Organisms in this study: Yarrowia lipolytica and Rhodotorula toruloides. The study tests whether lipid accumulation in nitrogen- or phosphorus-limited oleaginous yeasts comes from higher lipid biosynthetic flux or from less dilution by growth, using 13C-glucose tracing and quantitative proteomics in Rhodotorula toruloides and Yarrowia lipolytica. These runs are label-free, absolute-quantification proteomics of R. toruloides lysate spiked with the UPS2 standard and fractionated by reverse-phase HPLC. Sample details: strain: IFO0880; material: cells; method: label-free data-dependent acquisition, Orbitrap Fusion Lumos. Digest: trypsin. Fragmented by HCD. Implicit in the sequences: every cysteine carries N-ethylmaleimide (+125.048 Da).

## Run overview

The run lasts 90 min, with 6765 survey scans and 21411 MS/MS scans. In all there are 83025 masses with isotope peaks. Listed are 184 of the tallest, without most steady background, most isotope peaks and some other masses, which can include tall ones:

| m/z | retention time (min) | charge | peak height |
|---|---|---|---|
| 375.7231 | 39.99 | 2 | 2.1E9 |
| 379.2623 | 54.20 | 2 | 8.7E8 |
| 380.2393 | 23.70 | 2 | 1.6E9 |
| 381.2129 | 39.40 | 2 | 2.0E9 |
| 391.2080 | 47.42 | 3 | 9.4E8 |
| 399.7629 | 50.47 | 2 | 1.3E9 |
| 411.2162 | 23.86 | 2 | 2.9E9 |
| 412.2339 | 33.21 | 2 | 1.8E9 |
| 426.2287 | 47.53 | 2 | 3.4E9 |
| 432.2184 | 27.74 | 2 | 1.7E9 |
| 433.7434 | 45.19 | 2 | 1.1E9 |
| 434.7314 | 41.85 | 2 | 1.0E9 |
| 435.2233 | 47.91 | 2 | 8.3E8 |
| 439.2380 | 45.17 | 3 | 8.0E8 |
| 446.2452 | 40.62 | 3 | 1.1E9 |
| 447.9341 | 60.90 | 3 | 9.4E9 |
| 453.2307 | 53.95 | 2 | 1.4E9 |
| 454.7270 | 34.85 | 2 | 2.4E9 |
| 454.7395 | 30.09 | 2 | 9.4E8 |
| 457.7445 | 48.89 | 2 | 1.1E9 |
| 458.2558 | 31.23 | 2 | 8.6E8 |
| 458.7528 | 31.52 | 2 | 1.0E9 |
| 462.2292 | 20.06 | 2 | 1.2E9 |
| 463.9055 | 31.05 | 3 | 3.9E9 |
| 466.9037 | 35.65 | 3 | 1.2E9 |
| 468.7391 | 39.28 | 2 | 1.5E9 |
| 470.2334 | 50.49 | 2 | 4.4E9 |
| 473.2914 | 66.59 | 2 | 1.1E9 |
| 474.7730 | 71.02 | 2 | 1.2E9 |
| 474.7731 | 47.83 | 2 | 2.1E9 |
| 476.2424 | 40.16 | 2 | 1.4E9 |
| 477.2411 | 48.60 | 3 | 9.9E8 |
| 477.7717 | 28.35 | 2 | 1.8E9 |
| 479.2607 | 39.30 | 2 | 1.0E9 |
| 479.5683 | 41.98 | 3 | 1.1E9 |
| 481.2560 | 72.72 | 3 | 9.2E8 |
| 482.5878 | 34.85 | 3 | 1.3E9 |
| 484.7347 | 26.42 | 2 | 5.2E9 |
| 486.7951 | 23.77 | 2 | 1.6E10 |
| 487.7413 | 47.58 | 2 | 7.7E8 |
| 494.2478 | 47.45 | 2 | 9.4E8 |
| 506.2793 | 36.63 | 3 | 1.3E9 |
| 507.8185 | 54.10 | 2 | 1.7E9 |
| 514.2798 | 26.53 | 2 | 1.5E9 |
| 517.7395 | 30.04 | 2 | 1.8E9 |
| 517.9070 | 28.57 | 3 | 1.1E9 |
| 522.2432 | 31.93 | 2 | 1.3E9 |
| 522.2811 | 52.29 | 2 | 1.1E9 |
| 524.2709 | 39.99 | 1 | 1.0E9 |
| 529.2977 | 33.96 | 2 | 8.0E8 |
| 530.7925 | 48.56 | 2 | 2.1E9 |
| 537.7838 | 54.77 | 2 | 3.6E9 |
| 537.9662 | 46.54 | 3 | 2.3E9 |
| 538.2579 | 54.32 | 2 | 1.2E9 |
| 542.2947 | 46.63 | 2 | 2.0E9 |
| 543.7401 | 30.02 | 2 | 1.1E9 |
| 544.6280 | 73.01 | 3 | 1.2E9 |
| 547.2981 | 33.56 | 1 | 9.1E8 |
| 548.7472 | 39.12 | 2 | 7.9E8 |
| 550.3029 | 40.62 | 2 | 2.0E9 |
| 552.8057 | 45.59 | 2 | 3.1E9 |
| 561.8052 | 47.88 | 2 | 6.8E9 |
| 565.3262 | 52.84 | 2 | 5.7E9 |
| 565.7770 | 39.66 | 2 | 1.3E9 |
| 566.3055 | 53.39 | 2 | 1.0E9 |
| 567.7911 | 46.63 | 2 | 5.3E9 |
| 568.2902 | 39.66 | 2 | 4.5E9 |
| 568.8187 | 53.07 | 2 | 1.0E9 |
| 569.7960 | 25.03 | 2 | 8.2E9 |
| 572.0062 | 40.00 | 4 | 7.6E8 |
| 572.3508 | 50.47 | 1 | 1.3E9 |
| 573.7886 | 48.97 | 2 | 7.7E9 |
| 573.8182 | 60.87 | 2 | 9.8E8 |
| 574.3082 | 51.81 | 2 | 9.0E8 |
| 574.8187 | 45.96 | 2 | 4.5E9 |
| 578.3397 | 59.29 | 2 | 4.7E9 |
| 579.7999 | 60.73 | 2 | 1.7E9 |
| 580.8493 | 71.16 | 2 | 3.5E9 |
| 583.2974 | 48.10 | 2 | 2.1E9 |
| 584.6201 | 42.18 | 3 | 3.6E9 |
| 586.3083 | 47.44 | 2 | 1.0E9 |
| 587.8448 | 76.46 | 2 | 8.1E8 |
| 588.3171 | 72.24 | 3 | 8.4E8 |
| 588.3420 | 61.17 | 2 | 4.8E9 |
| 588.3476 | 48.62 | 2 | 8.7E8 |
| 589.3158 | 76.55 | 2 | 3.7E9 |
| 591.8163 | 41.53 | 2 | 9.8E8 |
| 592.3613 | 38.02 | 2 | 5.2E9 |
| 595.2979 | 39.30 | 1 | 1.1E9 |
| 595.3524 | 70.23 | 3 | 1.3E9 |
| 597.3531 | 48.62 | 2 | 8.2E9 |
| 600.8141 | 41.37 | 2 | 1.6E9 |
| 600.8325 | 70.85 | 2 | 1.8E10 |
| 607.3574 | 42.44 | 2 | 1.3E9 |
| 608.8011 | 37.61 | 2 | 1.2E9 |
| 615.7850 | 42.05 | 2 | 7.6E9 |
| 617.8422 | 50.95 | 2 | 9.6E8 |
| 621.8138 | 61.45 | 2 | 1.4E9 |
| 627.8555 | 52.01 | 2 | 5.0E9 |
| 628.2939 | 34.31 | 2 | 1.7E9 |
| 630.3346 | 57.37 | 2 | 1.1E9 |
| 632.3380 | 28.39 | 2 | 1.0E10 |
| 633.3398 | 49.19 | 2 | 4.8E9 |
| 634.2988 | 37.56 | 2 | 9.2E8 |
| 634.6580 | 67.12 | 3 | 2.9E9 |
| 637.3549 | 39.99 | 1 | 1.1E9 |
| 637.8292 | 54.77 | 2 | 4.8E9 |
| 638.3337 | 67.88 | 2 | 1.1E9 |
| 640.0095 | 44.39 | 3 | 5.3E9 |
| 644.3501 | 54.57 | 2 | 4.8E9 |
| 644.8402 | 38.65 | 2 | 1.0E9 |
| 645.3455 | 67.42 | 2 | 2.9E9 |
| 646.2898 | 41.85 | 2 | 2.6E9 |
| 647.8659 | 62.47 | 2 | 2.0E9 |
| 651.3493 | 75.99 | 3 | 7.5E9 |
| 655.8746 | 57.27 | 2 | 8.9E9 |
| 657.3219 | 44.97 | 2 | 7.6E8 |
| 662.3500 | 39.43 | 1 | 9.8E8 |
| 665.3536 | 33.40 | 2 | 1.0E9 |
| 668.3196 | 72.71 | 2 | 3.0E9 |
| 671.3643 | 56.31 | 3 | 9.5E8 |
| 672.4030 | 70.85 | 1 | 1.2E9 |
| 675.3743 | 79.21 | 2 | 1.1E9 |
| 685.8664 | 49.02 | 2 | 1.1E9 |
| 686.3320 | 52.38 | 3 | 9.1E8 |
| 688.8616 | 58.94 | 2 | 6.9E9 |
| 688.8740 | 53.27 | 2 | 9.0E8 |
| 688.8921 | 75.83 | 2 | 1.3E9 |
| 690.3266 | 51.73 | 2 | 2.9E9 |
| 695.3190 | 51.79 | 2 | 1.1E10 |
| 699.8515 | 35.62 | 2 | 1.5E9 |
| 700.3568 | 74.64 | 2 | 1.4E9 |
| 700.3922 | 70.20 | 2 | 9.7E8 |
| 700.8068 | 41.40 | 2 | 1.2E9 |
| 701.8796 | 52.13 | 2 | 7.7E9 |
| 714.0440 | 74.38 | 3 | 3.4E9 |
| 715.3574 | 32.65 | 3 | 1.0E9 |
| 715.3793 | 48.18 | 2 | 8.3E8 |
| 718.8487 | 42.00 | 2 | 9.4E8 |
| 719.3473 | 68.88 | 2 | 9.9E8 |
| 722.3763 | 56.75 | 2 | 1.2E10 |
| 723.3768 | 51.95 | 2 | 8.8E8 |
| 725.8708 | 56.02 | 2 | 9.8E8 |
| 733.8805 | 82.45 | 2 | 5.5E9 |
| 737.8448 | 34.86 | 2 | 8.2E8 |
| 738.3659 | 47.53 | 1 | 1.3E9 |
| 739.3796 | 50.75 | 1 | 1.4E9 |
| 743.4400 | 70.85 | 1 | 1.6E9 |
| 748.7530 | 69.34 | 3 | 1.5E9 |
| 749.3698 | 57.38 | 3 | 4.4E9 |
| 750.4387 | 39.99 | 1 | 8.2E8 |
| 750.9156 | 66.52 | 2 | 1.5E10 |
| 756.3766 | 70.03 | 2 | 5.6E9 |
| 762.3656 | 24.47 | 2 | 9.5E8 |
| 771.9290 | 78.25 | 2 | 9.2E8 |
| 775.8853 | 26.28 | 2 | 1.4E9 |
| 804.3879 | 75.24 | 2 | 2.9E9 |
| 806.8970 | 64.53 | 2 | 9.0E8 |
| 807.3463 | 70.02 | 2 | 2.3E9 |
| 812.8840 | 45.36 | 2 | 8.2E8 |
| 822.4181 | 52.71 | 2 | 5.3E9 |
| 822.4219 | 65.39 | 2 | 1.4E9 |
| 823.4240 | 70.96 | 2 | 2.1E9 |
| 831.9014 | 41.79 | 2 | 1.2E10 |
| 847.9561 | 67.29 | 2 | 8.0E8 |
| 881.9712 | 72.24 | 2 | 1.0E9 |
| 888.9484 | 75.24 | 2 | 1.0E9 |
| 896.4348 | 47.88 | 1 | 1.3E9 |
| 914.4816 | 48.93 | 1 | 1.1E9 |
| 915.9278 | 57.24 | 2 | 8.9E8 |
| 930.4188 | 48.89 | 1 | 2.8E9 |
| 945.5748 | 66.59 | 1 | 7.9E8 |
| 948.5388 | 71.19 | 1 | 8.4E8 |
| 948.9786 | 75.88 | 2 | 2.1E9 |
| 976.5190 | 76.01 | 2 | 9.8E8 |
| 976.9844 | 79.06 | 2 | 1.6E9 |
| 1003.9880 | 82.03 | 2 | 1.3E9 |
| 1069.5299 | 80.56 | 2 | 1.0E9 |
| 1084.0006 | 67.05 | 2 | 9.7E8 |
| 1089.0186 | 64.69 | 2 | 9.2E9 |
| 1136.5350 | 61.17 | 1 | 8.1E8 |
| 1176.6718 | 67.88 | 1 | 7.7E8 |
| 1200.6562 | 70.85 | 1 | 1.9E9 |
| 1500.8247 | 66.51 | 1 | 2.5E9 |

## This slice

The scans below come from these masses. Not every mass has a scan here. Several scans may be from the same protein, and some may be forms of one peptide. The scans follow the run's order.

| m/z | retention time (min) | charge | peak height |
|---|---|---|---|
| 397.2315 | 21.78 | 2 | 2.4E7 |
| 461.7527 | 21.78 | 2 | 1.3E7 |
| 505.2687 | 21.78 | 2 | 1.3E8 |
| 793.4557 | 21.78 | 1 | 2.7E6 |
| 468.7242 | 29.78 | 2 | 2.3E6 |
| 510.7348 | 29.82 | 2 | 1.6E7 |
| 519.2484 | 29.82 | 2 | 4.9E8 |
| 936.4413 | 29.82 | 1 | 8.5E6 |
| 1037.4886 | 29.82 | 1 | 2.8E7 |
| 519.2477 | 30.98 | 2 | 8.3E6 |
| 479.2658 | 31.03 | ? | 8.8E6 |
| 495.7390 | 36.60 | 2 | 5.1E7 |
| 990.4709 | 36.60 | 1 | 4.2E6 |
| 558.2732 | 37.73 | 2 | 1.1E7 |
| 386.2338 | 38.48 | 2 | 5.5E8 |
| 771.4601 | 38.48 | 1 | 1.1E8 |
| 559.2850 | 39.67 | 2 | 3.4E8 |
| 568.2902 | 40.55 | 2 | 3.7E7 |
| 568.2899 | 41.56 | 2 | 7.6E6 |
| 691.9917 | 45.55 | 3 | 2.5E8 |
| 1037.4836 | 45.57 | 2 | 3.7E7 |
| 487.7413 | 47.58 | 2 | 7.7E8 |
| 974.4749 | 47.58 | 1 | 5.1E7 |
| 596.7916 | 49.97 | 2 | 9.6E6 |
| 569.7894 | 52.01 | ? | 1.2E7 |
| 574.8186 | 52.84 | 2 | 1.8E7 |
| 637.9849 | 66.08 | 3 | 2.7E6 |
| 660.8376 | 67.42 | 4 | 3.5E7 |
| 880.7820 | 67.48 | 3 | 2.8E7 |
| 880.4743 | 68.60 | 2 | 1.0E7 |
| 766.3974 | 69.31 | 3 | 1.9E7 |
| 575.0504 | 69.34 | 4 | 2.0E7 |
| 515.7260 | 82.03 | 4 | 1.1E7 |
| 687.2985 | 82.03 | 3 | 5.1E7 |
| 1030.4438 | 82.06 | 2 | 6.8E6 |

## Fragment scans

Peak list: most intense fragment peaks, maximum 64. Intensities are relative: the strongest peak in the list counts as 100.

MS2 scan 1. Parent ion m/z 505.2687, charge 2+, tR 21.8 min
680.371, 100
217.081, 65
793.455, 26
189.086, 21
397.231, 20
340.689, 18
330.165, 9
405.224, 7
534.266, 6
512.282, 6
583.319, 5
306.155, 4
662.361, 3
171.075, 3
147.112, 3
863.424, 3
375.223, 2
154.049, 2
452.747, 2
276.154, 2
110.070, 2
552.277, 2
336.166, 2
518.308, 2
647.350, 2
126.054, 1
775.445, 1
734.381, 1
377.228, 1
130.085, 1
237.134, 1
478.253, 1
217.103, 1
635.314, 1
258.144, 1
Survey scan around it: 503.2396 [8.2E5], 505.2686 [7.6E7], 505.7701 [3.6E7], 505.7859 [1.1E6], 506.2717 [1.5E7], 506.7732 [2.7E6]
Candidate: SELPAHVEK
Match confidence: confident
Source protein: Citrate synthase (FGENESH: predicted gene_15.241, A0A0K3CN89)
Labelled peaks: 680.371 (y6), 217.081 (b2), 793.455 (y7), 189.086 (a2), 397.231 (y7^2+), 340.689 (y6^2+), 330.165 (b3), 405.224 (int. PAHV), 534.266 (int. PAHVE), 512.282 (y4), 583.319 (y5), 306.155 (int. PAH), 662.361 (y6-18), 147.112 (y1), 863.424 (b8), 375.223 (y3), 452.747 (y8-18^2+), 276.154 (y2), 110.070 (H immonium), 775.445 (y7-18), 734.381 (b7), 130.085 (y1-17), 237.134 (int. HV), 635.314 (b6), 258.144 (y2-18)

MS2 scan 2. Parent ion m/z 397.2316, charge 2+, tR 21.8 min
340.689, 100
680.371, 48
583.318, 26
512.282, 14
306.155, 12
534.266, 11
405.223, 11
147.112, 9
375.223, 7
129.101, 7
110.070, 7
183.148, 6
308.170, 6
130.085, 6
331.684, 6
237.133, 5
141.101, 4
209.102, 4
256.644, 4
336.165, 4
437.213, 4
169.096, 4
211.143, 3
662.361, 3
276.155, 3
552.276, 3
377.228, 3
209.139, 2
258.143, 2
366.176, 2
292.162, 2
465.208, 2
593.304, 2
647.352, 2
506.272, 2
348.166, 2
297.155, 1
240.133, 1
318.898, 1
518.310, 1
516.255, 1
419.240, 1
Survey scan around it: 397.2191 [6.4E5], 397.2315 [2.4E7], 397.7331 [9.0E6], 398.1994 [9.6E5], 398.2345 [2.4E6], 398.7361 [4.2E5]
Against scan 1, this peptide measures about 216.07 Da lighter. The two peak together, so the shorter may have broken off the longer in the ion source. Shared peaks include that scan's y1, y2, y3, y4, y5, y6 and y6^2+. Moved by the same mass: scan 1's b6 to 419.240 (b4 here), b7 to 518.310 (b5 here), b8 to 647.352 (b6 here).
Candidate: LPAHVEK
Match confidence: confident
Source protein: Citrate synthase (FGENESH: predicted gene_15.241, A0A0K3CN89)
Labelled peaks: 340.689 (y6^2+), 680.371 (y6), 583.318 (y5), 512.282 (y4), 306.155 (int. PAH), 534.266 (int. PAHVE), 405.223 (int. PAHV), 147.112 (y1), 375.223 (y3), 129.101 (y1-18), 110.070 (H immonium), 183.148 (a2), 308.170 (int. AHV), 130.085 (y1-17), 331.684 (y6-18^2+), 237.133 (int. HV), 141.101 (int. PA-28), 209.102 (int. AH), 256.644 (y4^2+), 437.213 (int. AHVE), 169.096 (int. PA), 211.143 (b2), 662.361 (y6-18), 276.155 (y2), 209.139 (int. HV-28), 258.143 (y2-18), 366.176 (int. HVE), 292.162 (y5^2+), 647.352 (b6), 348.166 (int. HVE-18), 518.310 (b5), 419.240 (b4)

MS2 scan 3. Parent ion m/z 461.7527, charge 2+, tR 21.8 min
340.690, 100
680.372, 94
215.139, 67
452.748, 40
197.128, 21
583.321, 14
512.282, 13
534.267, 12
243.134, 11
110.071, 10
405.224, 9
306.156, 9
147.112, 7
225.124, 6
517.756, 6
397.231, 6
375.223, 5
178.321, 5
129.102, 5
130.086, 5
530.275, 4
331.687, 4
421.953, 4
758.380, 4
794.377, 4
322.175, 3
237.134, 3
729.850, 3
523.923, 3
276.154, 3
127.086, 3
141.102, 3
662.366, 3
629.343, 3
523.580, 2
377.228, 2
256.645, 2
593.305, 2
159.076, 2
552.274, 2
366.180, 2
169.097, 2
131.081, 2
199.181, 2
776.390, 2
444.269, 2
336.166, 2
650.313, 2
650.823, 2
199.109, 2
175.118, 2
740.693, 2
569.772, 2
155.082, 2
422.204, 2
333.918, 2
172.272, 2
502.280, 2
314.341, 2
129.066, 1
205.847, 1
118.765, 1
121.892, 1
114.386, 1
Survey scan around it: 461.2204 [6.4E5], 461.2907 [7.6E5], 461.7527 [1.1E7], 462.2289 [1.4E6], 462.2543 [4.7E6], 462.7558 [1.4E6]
Against scan 1, this peptide measures about 87.03 Da lighter. The two peak together, so the shorter may have broken off the longer in the ion source. Shared peaks include that scan's y1, y2, y3, y4, y5, y6, y6^2+ and y7^2+. Shifted by that mass: that scan's b3 to 243.134 (b2 here), b8 to 776.390 (b7 here).
Candidate: ELPAHVEK
Match confidence: confident
Source protein: Citrate synthase (FGENESH: predicted gene_15.241, A0A0K3CN89)
Labelled peaks: 340.690 (y6^2+), 680.372 (y6), 215.139 (a2), 452.748 (prec-18^2+), 583.321 (y5), 512.282 (y4), 534.267 (int. PAHVE), 243.134 (b2), 110.071 (H immonium), 405.224 (int. PAHV), 306.156 (int. PAH), 147.112 (y1), 225.124 (b2-18), 397.231 (y7^2+), 375.223 (y3), 129.102 (y1-18), 130.086 (y1-17), 530.275 (b5-18), 331.687 (y6-18^2+), 758.380 (b7-18), 322.175 (b3-18), 237.134 (int. HV), 276.154 (y2), 141.102 (int. PA-28), 662.366 (y6-18), 629.343 (b6-18), 256.645 (y4^2+), 169.097 (int. PA), 776.390 (b7)

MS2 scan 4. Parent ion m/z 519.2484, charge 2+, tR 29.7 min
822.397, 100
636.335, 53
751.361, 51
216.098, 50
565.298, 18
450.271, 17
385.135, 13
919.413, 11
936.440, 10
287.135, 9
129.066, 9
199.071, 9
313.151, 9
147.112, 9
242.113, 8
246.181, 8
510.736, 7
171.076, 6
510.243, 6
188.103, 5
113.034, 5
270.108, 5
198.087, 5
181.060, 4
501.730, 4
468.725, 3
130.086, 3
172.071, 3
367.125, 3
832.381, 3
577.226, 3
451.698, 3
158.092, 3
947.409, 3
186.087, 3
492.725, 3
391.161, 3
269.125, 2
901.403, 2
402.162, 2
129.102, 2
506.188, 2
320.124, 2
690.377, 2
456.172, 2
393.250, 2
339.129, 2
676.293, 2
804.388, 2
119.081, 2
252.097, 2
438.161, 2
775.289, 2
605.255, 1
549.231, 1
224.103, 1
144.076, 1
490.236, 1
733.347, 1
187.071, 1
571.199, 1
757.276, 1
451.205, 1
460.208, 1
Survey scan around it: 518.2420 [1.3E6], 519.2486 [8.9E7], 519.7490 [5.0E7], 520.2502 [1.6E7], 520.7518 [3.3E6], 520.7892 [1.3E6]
Candidate: TNADADGFVK
Match confidence: confident
Source protein: Dihydrolipoyl dehydrogenase (AAT19DRAFT_10040, A0A2T0A1Q7)
Labelled peaks: 822.397 (y8), 636.335 (y6), 751.361 (y7), 216.098 (b2), 565.298 (y5), 450.271 (y4), 385.135 (b4-17), 919.413 (y9-17), 936.440 (y9), 287.135 (b3), 199.071 (b2-17), 147.112 (y1), 246.181 (y2), 510.736 (prec-17^2+), 510.243 (prec-18^2+), 188.103 (a2), 270.108 (b3-17), 198.087 (b2-18), 468.725 (y9^2+), 130.086 (y1-17), 158.092 (int. NA-28), 186.087 (int. NA), 391.161 (int. ADGF), 269.125 (b3-18), 402.162 (b4), 129.102 (y1-18), 320.124 (int. DGF), 456.172 (b5-17), 393.250 (y3), 804.388 (y8-18), 775.289 (b8-17), 733.347 (y7-18), 187.071 (int. AD), 571.199 (b6-17), 460.208 (y9-17^2+)

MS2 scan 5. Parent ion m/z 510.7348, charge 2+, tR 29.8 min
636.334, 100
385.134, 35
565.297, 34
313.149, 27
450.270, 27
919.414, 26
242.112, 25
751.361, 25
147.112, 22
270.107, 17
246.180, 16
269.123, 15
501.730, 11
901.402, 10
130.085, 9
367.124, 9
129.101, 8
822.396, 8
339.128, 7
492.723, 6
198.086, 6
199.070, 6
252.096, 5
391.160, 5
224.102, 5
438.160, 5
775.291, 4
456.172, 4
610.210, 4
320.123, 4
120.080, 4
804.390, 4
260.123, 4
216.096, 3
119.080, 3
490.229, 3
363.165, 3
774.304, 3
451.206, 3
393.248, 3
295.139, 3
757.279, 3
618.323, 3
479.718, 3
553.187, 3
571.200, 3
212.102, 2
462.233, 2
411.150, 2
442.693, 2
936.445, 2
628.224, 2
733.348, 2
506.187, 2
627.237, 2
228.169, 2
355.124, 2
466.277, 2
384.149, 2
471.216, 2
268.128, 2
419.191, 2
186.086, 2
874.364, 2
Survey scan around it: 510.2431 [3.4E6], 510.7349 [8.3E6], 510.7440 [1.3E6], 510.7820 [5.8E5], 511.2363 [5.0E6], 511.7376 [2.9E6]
Relative to scan 4, the neutral mass is about 17.03 Da lighter. The peaks in common include scan 4's y1, y2, y3, y4, y5, y6, y7 and y8. Shifted by that mass: that scan's b2 to 199.070, b3 to 270.107, b4 to 385.134, y9 to 919.414.
Candidate: TN[-17.0265]ADADGFVK
Match confidence: leaning
Source protein: Dihydrolipoyl dehydrogenase (AAT19DRAFT_10040, A0A2T0A1Q7), if the peptide is right
Labelled peaks: 636.334 (y6), 385.134 (b4), 565.297 (y5), 450.270 (y4), 919.414 (y9), 242.112 (a3), 751.361 (y7), 147.112 (y1), 270.107 (b3), 246.180 (y2), 501.730 (prec-18^2+), 901.402 (y9-18), 130.085 (y1-17), 367.124 (b4-18), 129.101 (y1-18), 822.396 (y8), 199.070 (b2), 252.096 (b3-18), 391.160 (int. ADGF), 438.160 (b5-18), 775.291 (b8), 456.172 (b5), 610.210 (b7-18), 320.123 (int. DGF), 120.080 (F immonium), 804.390 (y8-18), 451.206 (y9-18^2+), 393.248 (y3), 757.279 (b8-18), 618.323 (y6-18), 553.187 (b6-18), 571.200 (b6), 628.224 (b7), 733.348 (y7-18), 228.169 (y2-18), 355.124 (int. N[-17.0265]ADA), 419.191 (int. DGFV), 874.364 (b9)

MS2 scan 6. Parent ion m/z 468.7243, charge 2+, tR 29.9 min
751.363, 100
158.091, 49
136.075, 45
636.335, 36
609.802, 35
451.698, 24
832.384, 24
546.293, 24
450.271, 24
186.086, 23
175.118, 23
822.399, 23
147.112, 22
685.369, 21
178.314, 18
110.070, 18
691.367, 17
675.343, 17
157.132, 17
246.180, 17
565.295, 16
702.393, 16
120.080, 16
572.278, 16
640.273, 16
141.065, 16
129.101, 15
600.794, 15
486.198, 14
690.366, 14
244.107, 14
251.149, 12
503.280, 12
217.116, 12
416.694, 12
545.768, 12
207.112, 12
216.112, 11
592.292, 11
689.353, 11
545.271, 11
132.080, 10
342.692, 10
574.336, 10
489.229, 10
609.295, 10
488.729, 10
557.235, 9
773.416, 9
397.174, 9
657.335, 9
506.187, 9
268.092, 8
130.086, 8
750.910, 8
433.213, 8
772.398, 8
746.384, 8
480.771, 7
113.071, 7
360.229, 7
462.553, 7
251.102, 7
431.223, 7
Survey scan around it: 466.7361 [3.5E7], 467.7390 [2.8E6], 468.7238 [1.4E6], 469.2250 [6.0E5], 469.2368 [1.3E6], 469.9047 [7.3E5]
Compared with scan 4, this peptide measures about 101.05 Da lighter. Shared peaks include that scan's y1, y2, y4, y5, y6, y7 and y8. Shifted by that mass: that scan's b3 to 186.086 (b2 here).
Candidate: NADADGFVK
Match confidence: confident
Source protein: Dihydrolipoyl dehydrogenase (AAT19DRAFT_10040, A0A2T0A1Q7)
Labelled peaks: 751.363 (y7), 158.091 (a2), 636.335 (y6), 450.271 (y4), 186.086 (b2), 822.399 (y8), 147.112 (y1), 246.180 (y2), 565.295 (y5), 120.080 (F immonium), 129.101 (y1-18), 130.086 (y1-17)

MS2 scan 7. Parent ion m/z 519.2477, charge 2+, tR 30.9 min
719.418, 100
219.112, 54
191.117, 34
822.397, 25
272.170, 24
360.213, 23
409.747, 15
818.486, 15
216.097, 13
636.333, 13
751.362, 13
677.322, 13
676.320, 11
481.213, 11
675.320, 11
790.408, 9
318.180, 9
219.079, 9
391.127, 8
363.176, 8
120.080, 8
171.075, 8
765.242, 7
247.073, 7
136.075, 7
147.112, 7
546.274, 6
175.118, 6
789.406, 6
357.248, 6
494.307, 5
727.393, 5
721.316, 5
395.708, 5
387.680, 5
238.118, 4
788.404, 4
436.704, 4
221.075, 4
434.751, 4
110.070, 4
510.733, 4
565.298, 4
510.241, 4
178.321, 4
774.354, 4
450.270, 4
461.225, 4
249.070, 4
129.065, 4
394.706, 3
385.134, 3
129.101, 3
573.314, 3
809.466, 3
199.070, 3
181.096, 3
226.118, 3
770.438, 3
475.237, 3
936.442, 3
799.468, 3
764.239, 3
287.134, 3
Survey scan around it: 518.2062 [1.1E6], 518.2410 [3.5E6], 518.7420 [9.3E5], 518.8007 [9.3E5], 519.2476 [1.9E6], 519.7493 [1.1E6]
The same precursor as scan 4. Shared peaks include that scan's b3, y1, y4, y5, y6, y7, y8 and y9.
Candidate: TNADADGFVK
Match confidence: confident
Source protein: Dihydrolipoyl dehydrogenase (AAT19DRAFT_10040, A0A2T0A1Q7)
Labelled peaks: 822.397 (y8), 216.097 (b2), 636.333 (y6), 751.362 (y7), 120.080 (F immonium), 147.112 (y1), 510.733 (prec-17^2+), 565.298 (y5), 510.241 (prec-18^2+), 450.270 (y4), 385.134 (b4-17), 129.101 (y1-18), 199.070 (b2-17), 936.442 (y9), 287.134 (b3)
Probable co-eluting peptide: DMIEAHYR, charge 2, m/z 517.74; its peaks: 175.118 (y1), 247.073 (b2), 475.237 (y3), 546.274 (y4), 675.320 (y5), 788.404 (y6)

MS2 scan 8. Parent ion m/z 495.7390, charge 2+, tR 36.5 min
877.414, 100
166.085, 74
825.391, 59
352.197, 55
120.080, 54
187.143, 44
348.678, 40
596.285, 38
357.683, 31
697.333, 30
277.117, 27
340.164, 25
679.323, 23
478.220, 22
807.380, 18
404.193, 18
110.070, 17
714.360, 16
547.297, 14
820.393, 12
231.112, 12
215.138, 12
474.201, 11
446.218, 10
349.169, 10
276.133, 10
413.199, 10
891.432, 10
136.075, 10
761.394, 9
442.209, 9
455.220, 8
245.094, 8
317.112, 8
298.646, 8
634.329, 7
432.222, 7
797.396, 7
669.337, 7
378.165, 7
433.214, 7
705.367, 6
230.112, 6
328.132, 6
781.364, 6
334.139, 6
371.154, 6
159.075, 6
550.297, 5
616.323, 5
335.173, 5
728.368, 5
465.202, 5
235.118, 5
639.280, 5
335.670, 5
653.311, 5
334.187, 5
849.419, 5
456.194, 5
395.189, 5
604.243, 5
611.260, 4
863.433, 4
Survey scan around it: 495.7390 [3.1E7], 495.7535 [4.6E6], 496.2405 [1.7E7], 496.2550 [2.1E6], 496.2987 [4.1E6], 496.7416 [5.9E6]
Candidate: TLHPM[+15.9949]TQF
Match confidence: fairly confident
Source protein: Citrate synthase (FGENESH: predicted gene_15.241, A0A0K3CN89)
Labelled peaks: 166.085 (y1), 825.391 (b7), 352.197 (b3), 120.080 (F immonium), 187.143 (a2), 596.285 (b5), 697.333 (b6), 277.117 (y2-17), 340.164 (b6-18^2+), 679.323 (b6-18), 807.380 (b7-18), 404.193 (b7-18^2+), 110.070 (H immonium), 215.138 (b2), 474.201 (int. PM[+15.9949]TQ), 349.169 (b6^2+), 276.133 (y2-18), 413.199 (b7^2+), 761.394 (b7-64), 245.094 (int. PM[+15.9949]), 298.646 (b5^2+), 797.396 (a7), 669.337 (a6), 378.165 (y3-17), 230.112 (int. TQ), 235.118 (int. HP), 639.280 (y5), 334.187 (b3-18), 395.189 (y3)

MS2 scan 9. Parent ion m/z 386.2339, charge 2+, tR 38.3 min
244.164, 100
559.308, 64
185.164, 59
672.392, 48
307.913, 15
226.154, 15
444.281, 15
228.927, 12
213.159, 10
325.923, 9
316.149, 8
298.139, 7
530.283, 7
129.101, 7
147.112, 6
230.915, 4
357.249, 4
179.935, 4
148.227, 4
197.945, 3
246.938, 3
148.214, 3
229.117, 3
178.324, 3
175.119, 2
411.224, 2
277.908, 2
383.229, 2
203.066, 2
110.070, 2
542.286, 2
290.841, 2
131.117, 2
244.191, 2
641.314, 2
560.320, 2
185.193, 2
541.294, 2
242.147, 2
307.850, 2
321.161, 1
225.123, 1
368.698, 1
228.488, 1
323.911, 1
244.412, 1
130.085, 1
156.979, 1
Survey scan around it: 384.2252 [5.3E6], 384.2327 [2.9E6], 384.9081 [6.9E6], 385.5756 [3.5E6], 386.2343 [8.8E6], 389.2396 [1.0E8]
Candidate: VLDSLPK
Match confidence: confident
Source protein: Citrate synthase (FGENESH: predicted gene_15.241, A0A0K3CN89)
Labelled peaks: 244.164 (y2), 559.308 (y5), 185.164 (a2), 672.392 (y6), 226.154 (y2-18), 444.281 (y4), 213.159 (b2), 316.149 (int. LDS), 298.139 (int. LDS-18), 129.101 (y1-18), 147.112 (y1), 357.249 (y3), 229.117 (int. LD), 203.066 (int. DS), 542.286 (y5-17), 541.294 (y5-18), 130.085 (y1-17)

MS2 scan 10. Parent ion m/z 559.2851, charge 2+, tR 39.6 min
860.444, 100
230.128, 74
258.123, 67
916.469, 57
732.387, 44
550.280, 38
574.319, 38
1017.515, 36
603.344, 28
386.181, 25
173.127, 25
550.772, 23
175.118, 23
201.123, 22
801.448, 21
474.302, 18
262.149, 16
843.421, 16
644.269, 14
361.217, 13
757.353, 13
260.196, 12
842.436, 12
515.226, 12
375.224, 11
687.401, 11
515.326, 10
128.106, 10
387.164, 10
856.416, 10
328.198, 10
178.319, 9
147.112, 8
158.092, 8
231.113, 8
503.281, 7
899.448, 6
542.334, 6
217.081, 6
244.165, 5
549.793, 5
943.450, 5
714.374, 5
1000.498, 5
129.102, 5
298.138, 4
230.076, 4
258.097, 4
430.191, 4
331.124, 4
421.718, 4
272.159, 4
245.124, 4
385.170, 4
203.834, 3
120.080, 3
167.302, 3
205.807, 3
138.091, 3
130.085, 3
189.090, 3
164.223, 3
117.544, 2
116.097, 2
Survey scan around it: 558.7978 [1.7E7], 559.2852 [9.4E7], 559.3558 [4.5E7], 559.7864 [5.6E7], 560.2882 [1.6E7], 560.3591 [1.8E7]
Candidate: none found

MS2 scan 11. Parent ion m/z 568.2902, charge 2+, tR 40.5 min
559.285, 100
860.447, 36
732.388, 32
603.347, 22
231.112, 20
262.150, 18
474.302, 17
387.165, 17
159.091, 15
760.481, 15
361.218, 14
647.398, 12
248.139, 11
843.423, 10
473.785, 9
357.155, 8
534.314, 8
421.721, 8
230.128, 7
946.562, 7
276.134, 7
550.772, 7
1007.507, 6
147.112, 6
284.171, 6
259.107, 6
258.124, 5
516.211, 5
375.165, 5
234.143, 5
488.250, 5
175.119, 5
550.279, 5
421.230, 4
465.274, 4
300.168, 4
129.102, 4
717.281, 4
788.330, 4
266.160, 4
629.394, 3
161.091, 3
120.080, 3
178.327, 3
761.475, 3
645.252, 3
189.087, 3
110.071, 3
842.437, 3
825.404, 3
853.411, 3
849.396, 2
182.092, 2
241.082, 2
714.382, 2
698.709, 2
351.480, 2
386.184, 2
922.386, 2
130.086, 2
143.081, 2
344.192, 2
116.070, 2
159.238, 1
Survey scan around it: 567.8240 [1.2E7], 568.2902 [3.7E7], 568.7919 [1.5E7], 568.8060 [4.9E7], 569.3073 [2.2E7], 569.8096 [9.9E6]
Candidate: QFQEELVSR
Match confidence: confident
Source protein: Citrate synthase (FGENESH: predicted gene_15.241, A0A0K3CN89)
Labelled peaks: 559.285 (prec-18^2+), 860.447 (y7), 732.388 (y6), 603.347 (y5), 262.150 (y2), 474.302 (y4), 387.165 (b3-17), 361.218 (y3), 248.139 (a2), 843.423 (y7-17), 421.721 (y7-18^2+), 276.134 (b2), 1007.507 (y8), 259.107 (b2-17), 258.124 (b2-18), 516.211 (b4-17), 175.119 (y1), 120.080 (F immonium), 645.252 (b5-17), 842.437 (y7-18), 714.382 (y6-18), 386.184 (b3-18), 344.192 (y3-17)

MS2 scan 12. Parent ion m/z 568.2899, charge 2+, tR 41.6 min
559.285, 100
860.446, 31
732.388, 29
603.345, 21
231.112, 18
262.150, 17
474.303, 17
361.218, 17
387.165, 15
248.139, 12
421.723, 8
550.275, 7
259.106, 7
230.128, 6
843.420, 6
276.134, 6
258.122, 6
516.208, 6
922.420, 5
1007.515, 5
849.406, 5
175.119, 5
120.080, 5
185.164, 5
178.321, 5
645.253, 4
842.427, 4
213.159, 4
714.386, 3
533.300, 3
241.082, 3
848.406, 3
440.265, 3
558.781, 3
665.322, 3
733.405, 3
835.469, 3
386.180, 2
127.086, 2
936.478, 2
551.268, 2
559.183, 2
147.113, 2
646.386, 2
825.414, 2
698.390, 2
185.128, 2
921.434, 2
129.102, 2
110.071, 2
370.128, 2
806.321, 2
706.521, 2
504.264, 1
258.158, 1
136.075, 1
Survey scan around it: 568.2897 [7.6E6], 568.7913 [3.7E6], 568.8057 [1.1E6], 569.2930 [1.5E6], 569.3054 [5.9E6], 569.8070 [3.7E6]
The same precursor as scan 11. Shared peaks include that scan's y1, y2, y3, y4, y5, y6, y7 and y8.
Candidate: QFQEELVSR
Match confidence: confident
Source protein: Citrate synthase (FGENESH: predicted gene_15.241, A0A0K3CN89)
Labelled peaks: 559.285 (prec-18^2+), 860.446 (y7), 732.388 (y6), 603.345 (y5), 262.150 (y2), 474.303 (y4), 361.218 (y3), 387.165 (b3-17), 248.139 (a2), 421.723 (y7-18^2+), 259.106 (b2-17), 843.420 (y7-17), 276.134 (b2), 258.122 (b2-18), 516.208 (b4-17), 1007.515 (y8), 175.119 (y1), 120.080 (F immonium), 185.164 (int. LV-28), 645.253 (b5-17), 213.159 (int. LV), 386.180 (b3-18), 504.264 (y8^2+)

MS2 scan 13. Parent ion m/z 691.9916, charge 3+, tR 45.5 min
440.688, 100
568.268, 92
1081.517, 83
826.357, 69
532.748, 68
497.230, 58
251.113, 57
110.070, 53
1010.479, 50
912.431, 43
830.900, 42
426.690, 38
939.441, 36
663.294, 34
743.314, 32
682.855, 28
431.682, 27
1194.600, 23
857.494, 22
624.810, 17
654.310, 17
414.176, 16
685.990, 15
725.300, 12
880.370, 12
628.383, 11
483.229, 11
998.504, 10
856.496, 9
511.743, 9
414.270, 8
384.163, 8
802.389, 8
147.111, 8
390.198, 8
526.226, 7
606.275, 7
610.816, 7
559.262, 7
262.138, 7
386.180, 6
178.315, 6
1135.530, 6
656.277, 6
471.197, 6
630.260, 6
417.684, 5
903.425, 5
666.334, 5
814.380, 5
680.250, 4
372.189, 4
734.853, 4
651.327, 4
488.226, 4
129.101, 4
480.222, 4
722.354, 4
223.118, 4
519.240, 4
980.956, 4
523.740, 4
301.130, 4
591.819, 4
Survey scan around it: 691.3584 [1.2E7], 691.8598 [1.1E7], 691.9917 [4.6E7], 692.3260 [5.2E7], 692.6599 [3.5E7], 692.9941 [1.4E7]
Candidate: [+42.0106]-AHYGGGASHLAAIYGSEQDK
Match confidence: confident
Source protein: RHTO0S06e01090g1_1 (FGENESH: predicted gene_2.44, A0A061B140)
Labelled peaks: 440.688 (b9^2+), 568.268 (b12^2+), 1081.517 (y10), 826.357 (y7), 532.748 (b11^2+), 497.230 (b10^2+), 251.113 (b2), 110.070 (H immonium), 1010.479 (y9), 912.431 (y18^2+), 830.900 (y17^2+), 939.441 (y8), 663.294 (y6), 743.314 (b8), 431.682 (b9-18^2+), 1194.600 (y11), 624.810 (b13^2+), 654.310 (y19^3+), 414.176 (b3), 685.990 (prec-18^3+), 725.300 (b8-18), 880.370 (b9), 802.389 (y16^2+), 147.111 (y1), 390.198 (y3), 606.275 (y5), 559.262 (b12-18^2+), 262.138 (y2), 386.180 (a3), 1135.530 (b12), 656.277 (b7), 471.197 (b4), 903.425 (y18-18^2+), 666.334 (y12^2+), 372.189 (y3-18), 734.853 (b15^2+), 488.226 (b10-18^2+), 129.101 (y1-18), 223.118 (a2), 519.240 (y4), 980.956 (y19^2+), 523.740 (b11-18^2+), 301.130 (int. HY)

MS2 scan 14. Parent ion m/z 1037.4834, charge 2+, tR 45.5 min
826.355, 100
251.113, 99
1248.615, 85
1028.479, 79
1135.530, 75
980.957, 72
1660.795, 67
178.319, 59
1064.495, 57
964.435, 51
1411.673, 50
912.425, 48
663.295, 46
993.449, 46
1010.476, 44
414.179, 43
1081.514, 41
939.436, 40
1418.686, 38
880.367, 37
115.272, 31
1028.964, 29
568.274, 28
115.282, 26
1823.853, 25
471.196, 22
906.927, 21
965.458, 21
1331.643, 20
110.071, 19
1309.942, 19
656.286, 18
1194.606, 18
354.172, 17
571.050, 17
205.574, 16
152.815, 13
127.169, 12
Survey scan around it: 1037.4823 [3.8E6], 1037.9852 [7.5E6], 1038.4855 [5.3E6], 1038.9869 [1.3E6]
The same neutral mass as scan 13, at another charge and at about the same time. The peaks in common include scan 13's y6, y7, y8, y9, y10, y11, y18^2+ and y19^2+.
Candidate: [+42.0106]-AHYGGGASHLAAIYGSEQDK
Match confidence: confident
Source protein: RHTO0S06e01090g1_1 (FGENESH: predicted gene_2.44, A0A061B140)
Labelled peaks: 826.355 (y7), 251.113 (b2), 1248.615 (b13), 1028.479 (prec-18^2+), 1135.530 (b12), 980.957 (y19^2+), 1660.795 (y17), 1064.495 (b11), 964.435 (b19^2+), 1411.673 (b14), 912.425 (y18^2+), 663.295 (y6), 993.449 (b10), 1010.476 (y9), 414.179 (b3), 1081.514 (y10), 939.436 (y8), 1418.686 (y13), 880.367 (b9), 1028.964 (prec-17^2+), 568.274 (b12^2+), 1823.853 (y18), 471.196 (b4), 906.927 (b18^2+), 965.458 (a10), 1331.643 (y12), 110.071 (H immonium), 656.286 (b7), 1194.606 (y11)

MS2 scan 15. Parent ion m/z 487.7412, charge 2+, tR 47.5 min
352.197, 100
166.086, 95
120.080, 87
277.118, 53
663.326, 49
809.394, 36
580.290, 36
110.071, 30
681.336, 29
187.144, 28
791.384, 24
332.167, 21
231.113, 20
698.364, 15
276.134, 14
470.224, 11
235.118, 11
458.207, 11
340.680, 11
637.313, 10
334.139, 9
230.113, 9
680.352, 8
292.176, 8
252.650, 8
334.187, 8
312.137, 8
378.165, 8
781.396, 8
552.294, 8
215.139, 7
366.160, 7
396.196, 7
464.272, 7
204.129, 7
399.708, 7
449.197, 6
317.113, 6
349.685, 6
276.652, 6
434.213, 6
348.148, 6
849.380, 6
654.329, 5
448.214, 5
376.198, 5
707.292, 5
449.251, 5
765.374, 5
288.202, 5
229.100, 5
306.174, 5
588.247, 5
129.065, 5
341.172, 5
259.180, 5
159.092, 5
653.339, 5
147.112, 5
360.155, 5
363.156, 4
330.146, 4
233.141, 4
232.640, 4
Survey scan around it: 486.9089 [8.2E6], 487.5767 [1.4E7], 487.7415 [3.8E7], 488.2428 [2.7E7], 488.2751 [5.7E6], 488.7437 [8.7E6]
Relative to scan 8, this peptide measures about 16.00 Da lighter. Recurring here: that scan's b2, b3 and y1. Moved by the same mass, divided by the ion's charge: scan 8's b5 to 580.290, b6 to 681.336, b6^2+ to 341.172, b7 to 809.394.
Candidate: TLHPMTQF
Match confidence: confident
Source protein: Citrate synthase (FGENESH: predicted gene_15.241, A0A0K3CN89)
Labelled peaks: 352.197 (b3), 166.086 (y1), 120.080 (F immonium), 277.118 (y2-17), 663.326 (b6-18), 809.394 (b7), 580.290 (b5), 110.071 (H immonium), 681.336 (b6), 187.144 (a2), 791.384 (b7-18), 332.167 (b6-18^2+), 276.134 (y2-18), 235.118 (int. HP), 458.207 (int. PMTQ), 230.113 (int. TQ), 334.187 (b3-18), 312.137 (int. PMT-18), 378.165 (y3-17), 781.396 (a7), 552.294 (a5), 215.139 (b2), 366.160 (int. HPM), 396.196 (b7-18^2+), 449.251 (b4), 229.100 (int. PM), 341.172 (b6^2+), 653.339 (a6), 330.146 (int. PMT)

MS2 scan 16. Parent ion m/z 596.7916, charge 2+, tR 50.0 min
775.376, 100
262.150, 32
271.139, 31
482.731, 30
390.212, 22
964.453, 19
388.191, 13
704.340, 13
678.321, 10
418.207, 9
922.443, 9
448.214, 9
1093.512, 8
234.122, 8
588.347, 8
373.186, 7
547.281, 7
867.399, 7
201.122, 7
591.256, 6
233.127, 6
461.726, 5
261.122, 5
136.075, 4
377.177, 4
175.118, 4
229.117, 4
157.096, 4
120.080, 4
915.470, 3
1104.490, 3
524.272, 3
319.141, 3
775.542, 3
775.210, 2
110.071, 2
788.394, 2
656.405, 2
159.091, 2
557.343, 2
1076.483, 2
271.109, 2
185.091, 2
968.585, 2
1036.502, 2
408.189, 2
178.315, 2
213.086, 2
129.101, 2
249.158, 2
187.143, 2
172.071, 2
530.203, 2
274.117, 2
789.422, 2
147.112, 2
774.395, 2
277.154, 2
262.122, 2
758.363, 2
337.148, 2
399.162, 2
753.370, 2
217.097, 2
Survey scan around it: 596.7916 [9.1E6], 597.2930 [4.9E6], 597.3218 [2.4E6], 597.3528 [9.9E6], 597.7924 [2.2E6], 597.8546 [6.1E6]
Candidate: VGNFPMVAN[+0.9840]SR
Match confidence: confident
Source protein: Dihydrolipoyl dehydrogenase (AAT19DRAFT_10040, A0A2T0A1Q7)
Labelled peaks: 775.376 (y7), 262.150 (y2), 271.139 (b3), 390.212 (a4), 388.191 (y7^2+), 678.321 (y6), 418.207 (b4), 922.443 (y8), 448.214 (y4), 1093.512 (y10), 547.281 (y5), 461.726 (y8^2+), 377.177 (y3), 175.118 (y1), 157.096 (b2), 120.080 (F immonium), 319.141 (int. GNF), 1076.483 (y10-17), 129.101 (a2), 172.071 (int. GN)

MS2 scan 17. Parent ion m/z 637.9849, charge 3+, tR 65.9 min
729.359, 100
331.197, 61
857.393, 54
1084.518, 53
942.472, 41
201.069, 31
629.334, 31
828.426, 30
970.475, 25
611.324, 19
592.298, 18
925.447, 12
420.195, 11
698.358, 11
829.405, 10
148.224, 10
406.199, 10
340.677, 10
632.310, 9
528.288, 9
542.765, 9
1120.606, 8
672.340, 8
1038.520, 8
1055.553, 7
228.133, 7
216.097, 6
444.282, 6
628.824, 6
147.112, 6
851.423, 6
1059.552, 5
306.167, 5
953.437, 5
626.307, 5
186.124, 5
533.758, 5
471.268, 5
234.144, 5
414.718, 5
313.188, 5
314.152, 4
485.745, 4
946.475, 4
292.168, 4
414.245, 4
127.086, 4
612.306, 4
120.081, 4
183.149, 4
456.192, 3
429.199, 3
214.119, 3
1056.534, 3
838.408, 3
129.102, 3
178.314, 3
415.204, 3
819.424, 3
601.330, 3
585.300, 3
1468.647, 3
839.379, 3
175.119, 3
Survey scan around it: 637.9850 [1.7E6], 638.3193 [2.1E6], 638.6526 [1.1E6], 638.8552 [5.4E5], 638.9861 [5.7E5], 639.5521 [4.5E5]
Candidate: RGSLGGTCLNVGCIPSK
Match confidence: confident
Source protein: Dihydrolipoyl dehydrogenase (AAT19DRAFT_10040, A0A2T0A1Q7)
Labelled peaks: 729.359 (y6), 331.197 (y3), 857.393 (b8), 1084.518 (b10), 942.472 (y8), 629.334 (b7), 828.426 (y7), 970.475 (b9), 611.324 (b7-18), 592.298 (b11^2+), 925.447 (y8-17), 420.195 (b8-18^2+), 406.199 (y7-17^2+), 632.310 (prec-17^3+), 528.288 (b6), 542.765 (b10^2+), 672.340 (y5), 1038.520 (y9-17), 1055.553 (y9), 228.133 (int. LN), 216.097 (int. GGT), 444.282 (y4), 147.112 (y1), 306.167 (b7-18^2+), 953.437 (b9-17), 186.124 (int. NV-28), 533.758 (b10-18^2+), 471.268 (b5), 234.144 (y2), 414.718 (y7^2+), 313.188 (y3-18), 485.745 (b9^2+), 414.245 (b4), 612.306 (b7-17), 456.192 (int. CLN), 429.199 (b8^2+), 214.119 (int. NV), 129.102 (y1-18), 1468.647 (b13), 839.379 (b8-18)

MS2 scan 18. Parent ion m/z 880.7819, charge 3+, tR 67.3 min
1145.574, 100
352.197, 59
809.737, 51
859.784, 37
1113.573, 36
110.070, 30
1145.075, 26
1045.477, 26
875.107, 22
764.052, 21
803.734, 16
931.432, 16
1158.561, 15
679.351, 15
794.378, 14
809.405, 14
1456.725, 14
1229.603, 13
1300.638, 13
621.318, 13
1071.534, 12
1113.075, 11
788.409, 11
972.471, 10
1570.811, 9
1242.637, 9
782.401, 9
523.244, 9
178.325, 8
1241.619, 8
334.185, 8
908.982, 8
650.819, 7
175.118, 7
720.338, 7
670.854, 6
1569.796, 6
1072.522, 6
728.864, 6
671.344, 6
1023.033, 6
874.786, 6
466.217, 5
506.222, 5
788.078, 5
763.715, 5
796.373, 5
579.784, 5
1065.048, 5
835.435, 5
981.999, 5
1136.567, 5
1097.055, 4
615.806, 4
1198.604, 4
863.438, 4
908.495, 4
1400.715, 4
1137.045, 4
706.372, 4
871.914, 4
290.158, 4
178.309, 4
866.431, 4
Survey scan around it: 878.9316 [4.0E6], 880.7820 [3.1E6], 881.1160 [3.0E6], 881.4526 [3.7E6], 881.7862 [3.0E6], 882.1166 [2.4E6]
Candidate: TLHPM[+15.9949]TQFVIGVAALNHDSQFAAR
Match confidence: confident
Source protein: Citrate synthase (FGENESH: predicted gene_15.241, A0A0K3CN89)
Labelled peaks: 352.197 (b3), 110.070 (H immonium), 1145.075 (y21^2+), 1045.477 (y9), 875.107 (prec-17^3+), 931.432 (y8), 1158.561 (y10), 679.351 (y6), 794.378 (y7), 809.405 (y22^3+), 1456.725 (y14), 1229.603 (y11), 1300.638 (y12), 621.318 (b11^2+), 1071.534 (b9), 1113.075 (y21-64^2+), 1570.811 (y15 isotope), 523.244 (y9^2+), 1241.619 (b11), 334.185 (b3-18), 650.819 (y12^2+), 175.118 (y1), 720.338 (int. PM[+15.9949]TQFV), 670.854 (b12^2+), 1569.796 (y15), 728.864 (y14^2+), 1023.033 (y19^2+), 874.786 (prec-18^3+), 466.217 (y8^2+), 763.715 (y21^3+), 579.784 (y10^2+), 1136.567 (y21-17^2+), 706.372 (b13^2+)

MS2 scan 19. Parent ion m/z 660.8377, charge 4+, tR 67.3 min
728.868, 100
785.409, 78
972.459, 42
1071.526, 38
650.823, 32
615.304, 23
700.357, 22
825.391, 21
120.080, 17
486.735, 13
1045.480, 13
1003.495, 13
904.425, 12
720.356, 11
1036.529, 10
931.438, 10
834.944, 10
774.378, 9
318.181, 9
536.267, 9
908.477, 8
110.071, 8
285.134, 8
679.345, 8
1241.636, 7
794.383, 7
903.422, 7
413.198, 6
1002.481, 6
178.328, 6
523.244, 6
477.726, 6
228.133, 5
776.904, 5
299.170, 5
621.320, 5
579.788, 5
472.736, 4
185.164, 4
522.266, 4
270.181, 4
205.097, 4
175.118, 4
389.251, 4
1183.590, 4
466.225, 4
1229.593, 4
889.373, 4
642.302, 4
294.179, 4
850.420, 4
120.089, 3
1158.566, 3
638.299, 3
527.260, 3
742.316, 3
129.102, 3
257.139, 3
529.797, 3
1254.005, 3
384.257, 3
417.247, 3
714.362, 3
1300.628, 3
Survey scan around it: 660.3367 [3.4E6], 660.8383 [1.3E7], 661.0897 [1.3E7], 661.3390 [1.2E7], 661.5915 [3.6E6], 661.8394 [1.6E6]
Same neutral mass as scan 18, at another charge and at about the same time. Shared peaks include scan 18's y9, y9^2+, y10, y10^2+, y11, y12, y12^2+ and y14^2+.
Candidate: TLHPM[+15.9949]TQFVIGVAALNHDSQFAAR
Match confidence: confident
Source protein: Citrate synthase (FGENESH: predicted gene_15.241, A0A0K3CN89)
Labelled peaks: 728.868 (y14^2+), 785.409 (y15^2+), 972.459 (b8), 1071.526 (b9), 650.823 (y12^2+), 615.304 (y11^2+), 700.357 (y13^2+), 825.391 (b7), 120.080 (F immonium), 486.735 (b8^2+), 1045.480 (y9), 720.356 (y14-17^2+), 931.438 (y8), 834.944 (y16^2+), 536.267 (b9^2+), 908.477 (y17^2+), 110.071 (H immonium), 679.345 (y6), 1241.636 (b11), 794.383 (y7), 413.198 (b7^2+), 523.244 (y9^2+), 477.726 (b8-18^2+), 228.133 (int. LN), 776.904 (y15-17^2+), 299.170 (int. ALN), 621.320 (b11^2+), 579.788 (y10^2+), 270.181 (int. VIG), 175.118 (y1), 466.225 (y8^2+), 1229.593 (y11), 1158.566 (y10), 527.260 (b9-18^2+), 417.247 (int. FVIG), 1300.628 (y12)

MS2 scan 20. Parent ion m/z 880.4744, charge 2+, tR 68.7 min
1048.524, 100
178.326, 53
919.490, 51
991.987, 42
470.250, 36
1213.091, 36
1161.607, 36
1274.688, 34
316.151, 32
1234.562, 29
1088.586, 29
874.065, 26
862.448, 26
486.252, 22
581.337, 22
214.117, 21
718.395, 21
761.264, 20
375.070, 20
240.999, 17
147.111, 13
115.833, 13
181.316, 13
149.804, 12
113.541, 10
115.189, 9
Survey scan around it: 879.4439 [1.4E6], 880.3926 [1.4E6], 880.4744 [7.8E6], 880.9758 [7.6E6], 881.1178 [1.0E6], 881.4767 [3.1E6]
Candidate: SIDVALLEGGSTQLQTK
Match confidence: fairly confident
Source protein: Dihydrolipoyl dehydrogenase (AAT19DRAFT_10040, A0A2T0A1Q7)
Labelled peaks: 1048.524 (y10), 919.490 (y9), 1161.607 (y11), 1274.688 (y12), 316.151 (b3), 862.448 (y8), 486.252 (b5), 581.337 (b6-18), 147.111 (y1)

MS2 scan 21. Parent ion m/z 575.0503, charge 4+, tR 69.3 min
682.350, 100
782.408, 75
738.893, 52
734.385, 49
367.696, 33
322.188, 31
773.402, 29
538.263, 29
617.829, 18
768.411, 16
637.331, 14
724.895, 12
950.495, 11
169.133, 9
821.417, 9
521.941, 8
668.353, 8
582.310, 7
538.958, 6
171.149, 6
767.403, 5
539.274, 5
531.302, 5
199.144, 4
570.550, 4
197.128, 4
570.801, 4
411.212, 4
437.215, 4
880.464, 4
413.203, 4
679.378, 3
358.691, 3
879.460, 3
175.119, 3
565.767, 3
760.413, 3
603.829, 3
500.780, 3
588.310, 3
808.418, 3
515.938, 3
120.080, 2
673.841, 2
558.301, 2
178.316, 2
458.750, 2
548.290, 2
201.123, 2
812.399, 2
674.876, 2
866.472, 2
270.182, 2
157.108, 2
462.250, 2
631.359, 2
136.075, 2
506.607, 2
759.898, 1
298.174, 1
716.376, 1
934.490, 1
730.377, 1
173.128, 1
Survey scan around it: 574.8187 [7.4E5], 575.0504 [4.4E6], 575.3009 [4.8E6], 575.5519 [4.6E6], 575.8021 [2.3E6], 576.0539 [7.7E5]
Candidate: RWYAGRPLYAELSPVTDFR
Match confidence: confident
Source protein: RHTO0S06e01090g1_1 (FGENESH: predicted gene_2.44, A0A061B140)
Labelled peaks: 682.350 (b11^2+), 782.408 (b13^2+), 738.893 (b12^2+), 734.385 (y6), 367.696 (y6^2+), 322.188 (y2), 773.402 (b13-18^2+), 538.263 (y4), 617.829 (b10^2+), 637.331 (y5), 169.133 (int. PV-28), 821.417 (y7), 521.941 (b13^3+), 582.310 (b9^2+), 570.550 (prec-18^4+), 197.128 (int. PV), 570.801 (prec-17^4+), 411.212 (y7^2+), 437.215 (y3), 880.464 (b15^2+), 413.203 (int. PVTD), 358.691 (y6-18^2+), 175.119 (y1), 500.780 (b8^2+), 120.080 (F immonium), 673.841 (b11-17^2+), 458.750 (y8-18^2+), 201.123 (int. LS), 157.108 (y1-18), 136.075 (Y immonium), 298.174 (int. LSP), 716.376 (y6-18), 730.377 (b12-17^2+), 173.128 (int. LS-28)

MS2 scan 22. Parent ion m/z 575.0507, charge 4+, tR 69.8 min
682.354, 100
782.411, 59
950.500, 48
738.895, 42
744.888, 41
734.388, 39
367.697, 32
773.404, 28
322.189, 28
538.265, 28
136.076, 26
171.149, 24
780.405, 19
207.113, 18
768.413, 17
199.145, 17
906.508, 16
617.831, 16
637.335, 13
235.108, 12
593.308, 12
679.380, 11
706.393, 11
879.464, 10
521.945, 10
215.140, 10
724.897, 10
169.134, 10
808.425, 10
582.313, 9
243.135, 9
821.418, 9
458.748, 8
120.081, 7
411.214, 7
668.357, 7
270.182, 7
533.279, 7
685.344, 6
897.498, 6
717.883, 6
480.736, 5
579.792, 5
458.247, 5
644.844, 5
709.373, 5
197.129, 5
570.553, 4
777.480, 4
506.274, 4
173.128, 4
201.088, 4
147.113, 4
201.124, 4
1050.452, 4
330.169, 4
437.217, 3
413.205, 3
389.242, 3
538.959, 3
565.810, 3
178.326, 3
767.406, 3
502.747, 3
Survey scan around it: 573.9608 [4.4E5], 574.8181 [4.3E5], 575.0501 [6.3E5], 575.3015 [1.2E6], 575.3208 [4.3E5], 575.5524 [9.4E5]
Same precursor as scan 21. The peaks in common include scan 21's y2, y3, y4, y5, y6, y6^2+, y7 and y7^2+.
Candidate: RWYAGRPLYAELSPVTDFR
Match confidence: confident
Source protein: RHTO0S06e01090g1_1 (FGENESH: predicted gene_2.44, A0A061B140)
Labelled peaks: 682.354 (b11^2+), 782.411 (b13^2+), 738.895 (b12^2+), 734.388 (y6), 367.697 (y6^2+), 773.404 (b13-18^2+), 322.189 (y2), 538.265 (y4), 136.076 (Y immonium), 207.113 (int. YA-28), 617.831 (b10^2+), 637.335 (y5), 235.108 (int. YA), 521.945 (b13^3+), 169.134 (int. PV-28), 582.313 (b9^2+), 821.418 (y7), 458.748 (y8-18^2+), 120.081 (F immonium), 411.214 (y7^2+), 197.129 (int. PV), 570.553 (prec-18^4+), 173.128 (int. LS-28), 201.088 (int. AE), 201.124 (int. LS), 437.217 (y3), 413.205 (int. PVTD)
Probable co-eluting peptide: LESLLSSFPR, charge 2, m/z 574.82; its peaks: 243.135 (b2), 330.169 (b3), 506.274 (y4), 593.308 (y5), 706.393 (y6), 906.508 (y8)

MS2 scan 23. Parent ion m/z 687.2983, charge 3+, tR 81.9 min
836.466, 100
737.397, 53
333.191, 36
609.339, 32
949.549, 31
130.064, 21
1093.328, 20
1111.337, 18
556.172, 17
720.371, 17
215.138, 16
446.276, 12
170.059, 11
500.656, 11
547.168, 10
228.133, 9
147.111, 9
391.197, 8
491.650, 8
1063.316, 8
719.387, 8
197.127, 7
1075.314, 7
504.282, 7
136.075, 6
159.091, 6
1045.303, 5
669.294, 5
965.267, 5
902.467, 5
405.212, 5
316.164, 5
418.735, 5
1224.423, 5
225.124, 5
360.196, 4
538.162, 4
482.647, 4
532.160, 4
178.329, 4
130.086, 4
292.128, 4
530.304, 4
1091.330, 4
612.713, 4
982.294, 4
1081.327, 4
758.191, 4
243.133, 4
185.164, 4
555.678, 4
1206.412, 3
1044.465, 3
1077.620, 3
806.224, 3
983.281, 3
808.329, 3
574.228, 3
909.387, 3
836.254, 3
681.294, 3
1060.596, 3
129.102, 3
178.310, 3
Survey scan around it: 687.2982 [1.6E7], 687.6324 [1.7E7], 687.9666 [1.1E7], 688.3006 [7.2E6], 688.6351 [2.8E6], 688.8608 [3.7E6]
Candidate: ELGDSPSDEQIVQYIWK plus an iron(III) ion in place of three protons (+52.911 Da), site not determined
Match confidence: fairly confident
Source protein: Citrate synthase (FGENESH: predicted gene_15.241, A0A0K3CN89)
Labelled peaks: 836.466 (y6), 737.397 (y5), 333.191 (y2), 609.339 (y4), 949.549 (y7), 1093.328 (b10-18), 1111.337 (b10), 720.371 (y5-17), 215.138 (a2), 446.276 (y3), 228.133 (int. VQ), 147.111 (y1), 391.197 (int. VQY), 504.282 (int. IVQY), 136.075 (Y immonium), 159.091 (W immonium), 965.267 (b9-18), 405.212 (int. QYI), 316.164 (y2-17), 418.735 (y6^2+), 1224.423 (b11), 225.124 (b2-18), 130.086 (y1-17), 292.128 (int. QY), 243.133 (b2), 1206.412 (b11-18), 983.281 (b9), 909.387 (y15^2+), 681.294 (prec-18^3+), 129.102 (y1-18)

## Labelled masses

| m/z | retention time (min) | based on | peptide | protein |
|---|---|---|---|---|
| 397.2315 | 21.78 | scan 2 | LPAHVEK | Citrate synthase (A0A0K3CN89) |
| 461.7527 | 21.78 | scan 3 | ELPAHVEK | Citrate synthase (A0A0K3CN89) |
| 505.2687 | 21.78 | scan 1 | SELPAHVEK | Citrate synthase (A0A0K3CN89) |
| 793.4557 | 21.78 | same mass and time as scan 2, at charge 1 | LPAHVEK | Citrate synthase (A0A0K3CN89) |
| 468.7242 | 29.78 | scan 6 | NADADGFVK | Dihydrolipoyl dehydrogenase (A0A2T0A1Q7) |
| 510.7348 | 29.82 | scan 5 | TN[-17.0265]ADADGFVK (uncertain) | Dihydrolipoyl dehydrogenase (A0A2T0A1Q7), if the peptide is right |
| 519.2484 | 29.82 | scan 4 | TNADADGFVK | Dihydrolipoyl dehydrogenase (A0A2T0A1Q7) |
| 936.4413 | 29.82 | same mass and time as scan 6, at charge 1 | NADADGFVK | Dihydrolipoyl dehydrogenase (A0A2T0A1Q7) |
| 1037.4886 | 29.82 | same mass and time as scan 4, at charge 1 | TNADADGFVK | Dihydrolipoyl dehydrogenase (A0A2T0A1Q7) |
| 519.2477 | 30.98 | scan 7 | TNADADGFVK | Dihydrolipoyl dehydrogenase (A0A2T0A1Q7) |
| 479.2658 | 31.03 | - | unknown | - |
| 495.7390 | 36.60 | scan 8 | TLHPM[+15.9949]TQF | Citrate synthase (A0A0K3CN89) |
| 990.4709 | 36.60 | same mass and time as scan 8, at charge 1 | TLHPM[+15.9949]TQF | Citrate synthase (A0A0K3CN89) |
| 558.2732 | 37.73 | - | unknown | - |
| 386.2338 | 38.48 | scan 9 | VLDSLPK | Citrate synthase (A0A0K3CN89) |
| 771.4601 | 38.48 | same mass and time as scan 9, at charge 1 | VLDSLPK | Citrate synthase (A0A0K3CN89) |
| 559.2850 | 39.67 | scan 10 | unknown | - |
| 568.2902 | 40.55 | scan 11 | QFQEELVSR | Citrate synthase (A0A0K3CN89) |
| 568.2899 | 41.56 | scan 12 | QFQEELVSR | Citrate synthase (A0A0K3CN89) |
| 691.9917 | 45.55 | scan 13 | [+42.0106]-AHYGGGASHLAAIYGSEQDK | RHTO0S06e01090g1_1 (A0A061B140) |
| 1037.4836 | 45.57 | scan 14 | [+42.0106]-AHYGGGASHLAAIYGSEQDK | RHTO0S06e01090g1_1 (A0A061B140) |
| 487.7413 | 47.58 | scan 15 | TLHPMTQF | Citrate synthase (A0A0K3CN89) |
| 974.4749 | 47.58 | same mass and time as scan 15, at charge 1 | TLHPMTQF | Citrate synthase (A0A0K3CN89) |
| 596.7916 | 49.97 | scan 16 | VGNFPMVAN[+0.9840]SR | Dihydrolipoyl dehydrogenase (A0A2T0A1Q7) |
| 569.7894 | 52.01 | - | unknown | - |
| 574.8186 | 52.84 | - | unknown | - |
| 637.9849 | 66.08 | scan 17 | RGSLGGTCLNVGCIPSK | Dihydrolipoyl dehydrogenase (A0A2T0A1Q7) |
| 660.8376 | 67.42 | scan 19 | TLHPM[+15.9949]TQFVIGVAALNHDSQFAAR | Citrate synthase (A0A0K3CN89) |
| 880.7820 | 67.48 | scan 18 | TLHPM[+15.9949]TQFVIGVAALNHDSQFAAR | Citrate synthase (A0A0K3CN89) |
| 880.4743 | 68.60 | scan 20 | SIDVALLEGGSTQLQTK | Dihydrolipoyl dehydrogenase (A0A2T0A1Q7) |
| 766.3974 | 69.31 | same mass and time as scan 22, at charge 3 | RWYAGRPLYAELSPVTDFR | RHTO0S06e01090g1_1 (A0A061B140) |
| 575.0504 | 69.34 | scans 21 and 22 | RWYAGRPLYAELSPVTDFR | RHTO0S06e01090g1_1 (A0A061B140) |
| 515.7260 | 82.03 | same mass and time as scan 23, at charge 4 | ELGDSPSDEQIVQYIWK + an iron(III) ion in place of three protons (+52.911 Da) (site open) | Citrate synthase (A0A0K3CN89) |
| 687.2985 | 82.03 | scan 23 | ELGDSPSDEQIVQYIWK with an iron(III) ion in place of three protons (+52.911 Da); the site is not settled | Citrate synthase (A0A0K3CN89) |
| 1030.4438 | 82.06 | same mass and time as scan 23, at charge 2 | ELGDSPSDEQIVQYIWK with an iron(III) ion in place of three protons (+52.911 Da); the site is not settled | Citrate synthase (A0A0K3CN89) |

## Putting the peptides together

- Scans 1, 2, 3, 8, 9, 11, 12, 15, 18, 19 and 23: 8 peptides of Citrate synthase (FGENESH: predicted gene_15.241, A0A0K3CN89). These scans cover residues 127-175 and 311-327 of its 457 residues.
- Scans 4, 6, 7, 16, 17 and 20: 5 peptides of Dihydrolipoyl dehydrogenase (AAT19DRAFT_10040, A0A2T0A1Q7). These scans cover residues 68-84, 155-171, 411-421 and 424-433 of its 502 residues. Scan 5 may belong here too.
- Scans 13, 14, 21 and 22: 2 peptides of RHTO0S06e01090g1_1 (FGENESH: predicted gene_2.44, A0A061B140). These scans cover residues 2-21 and 152-170 of its 233 residues.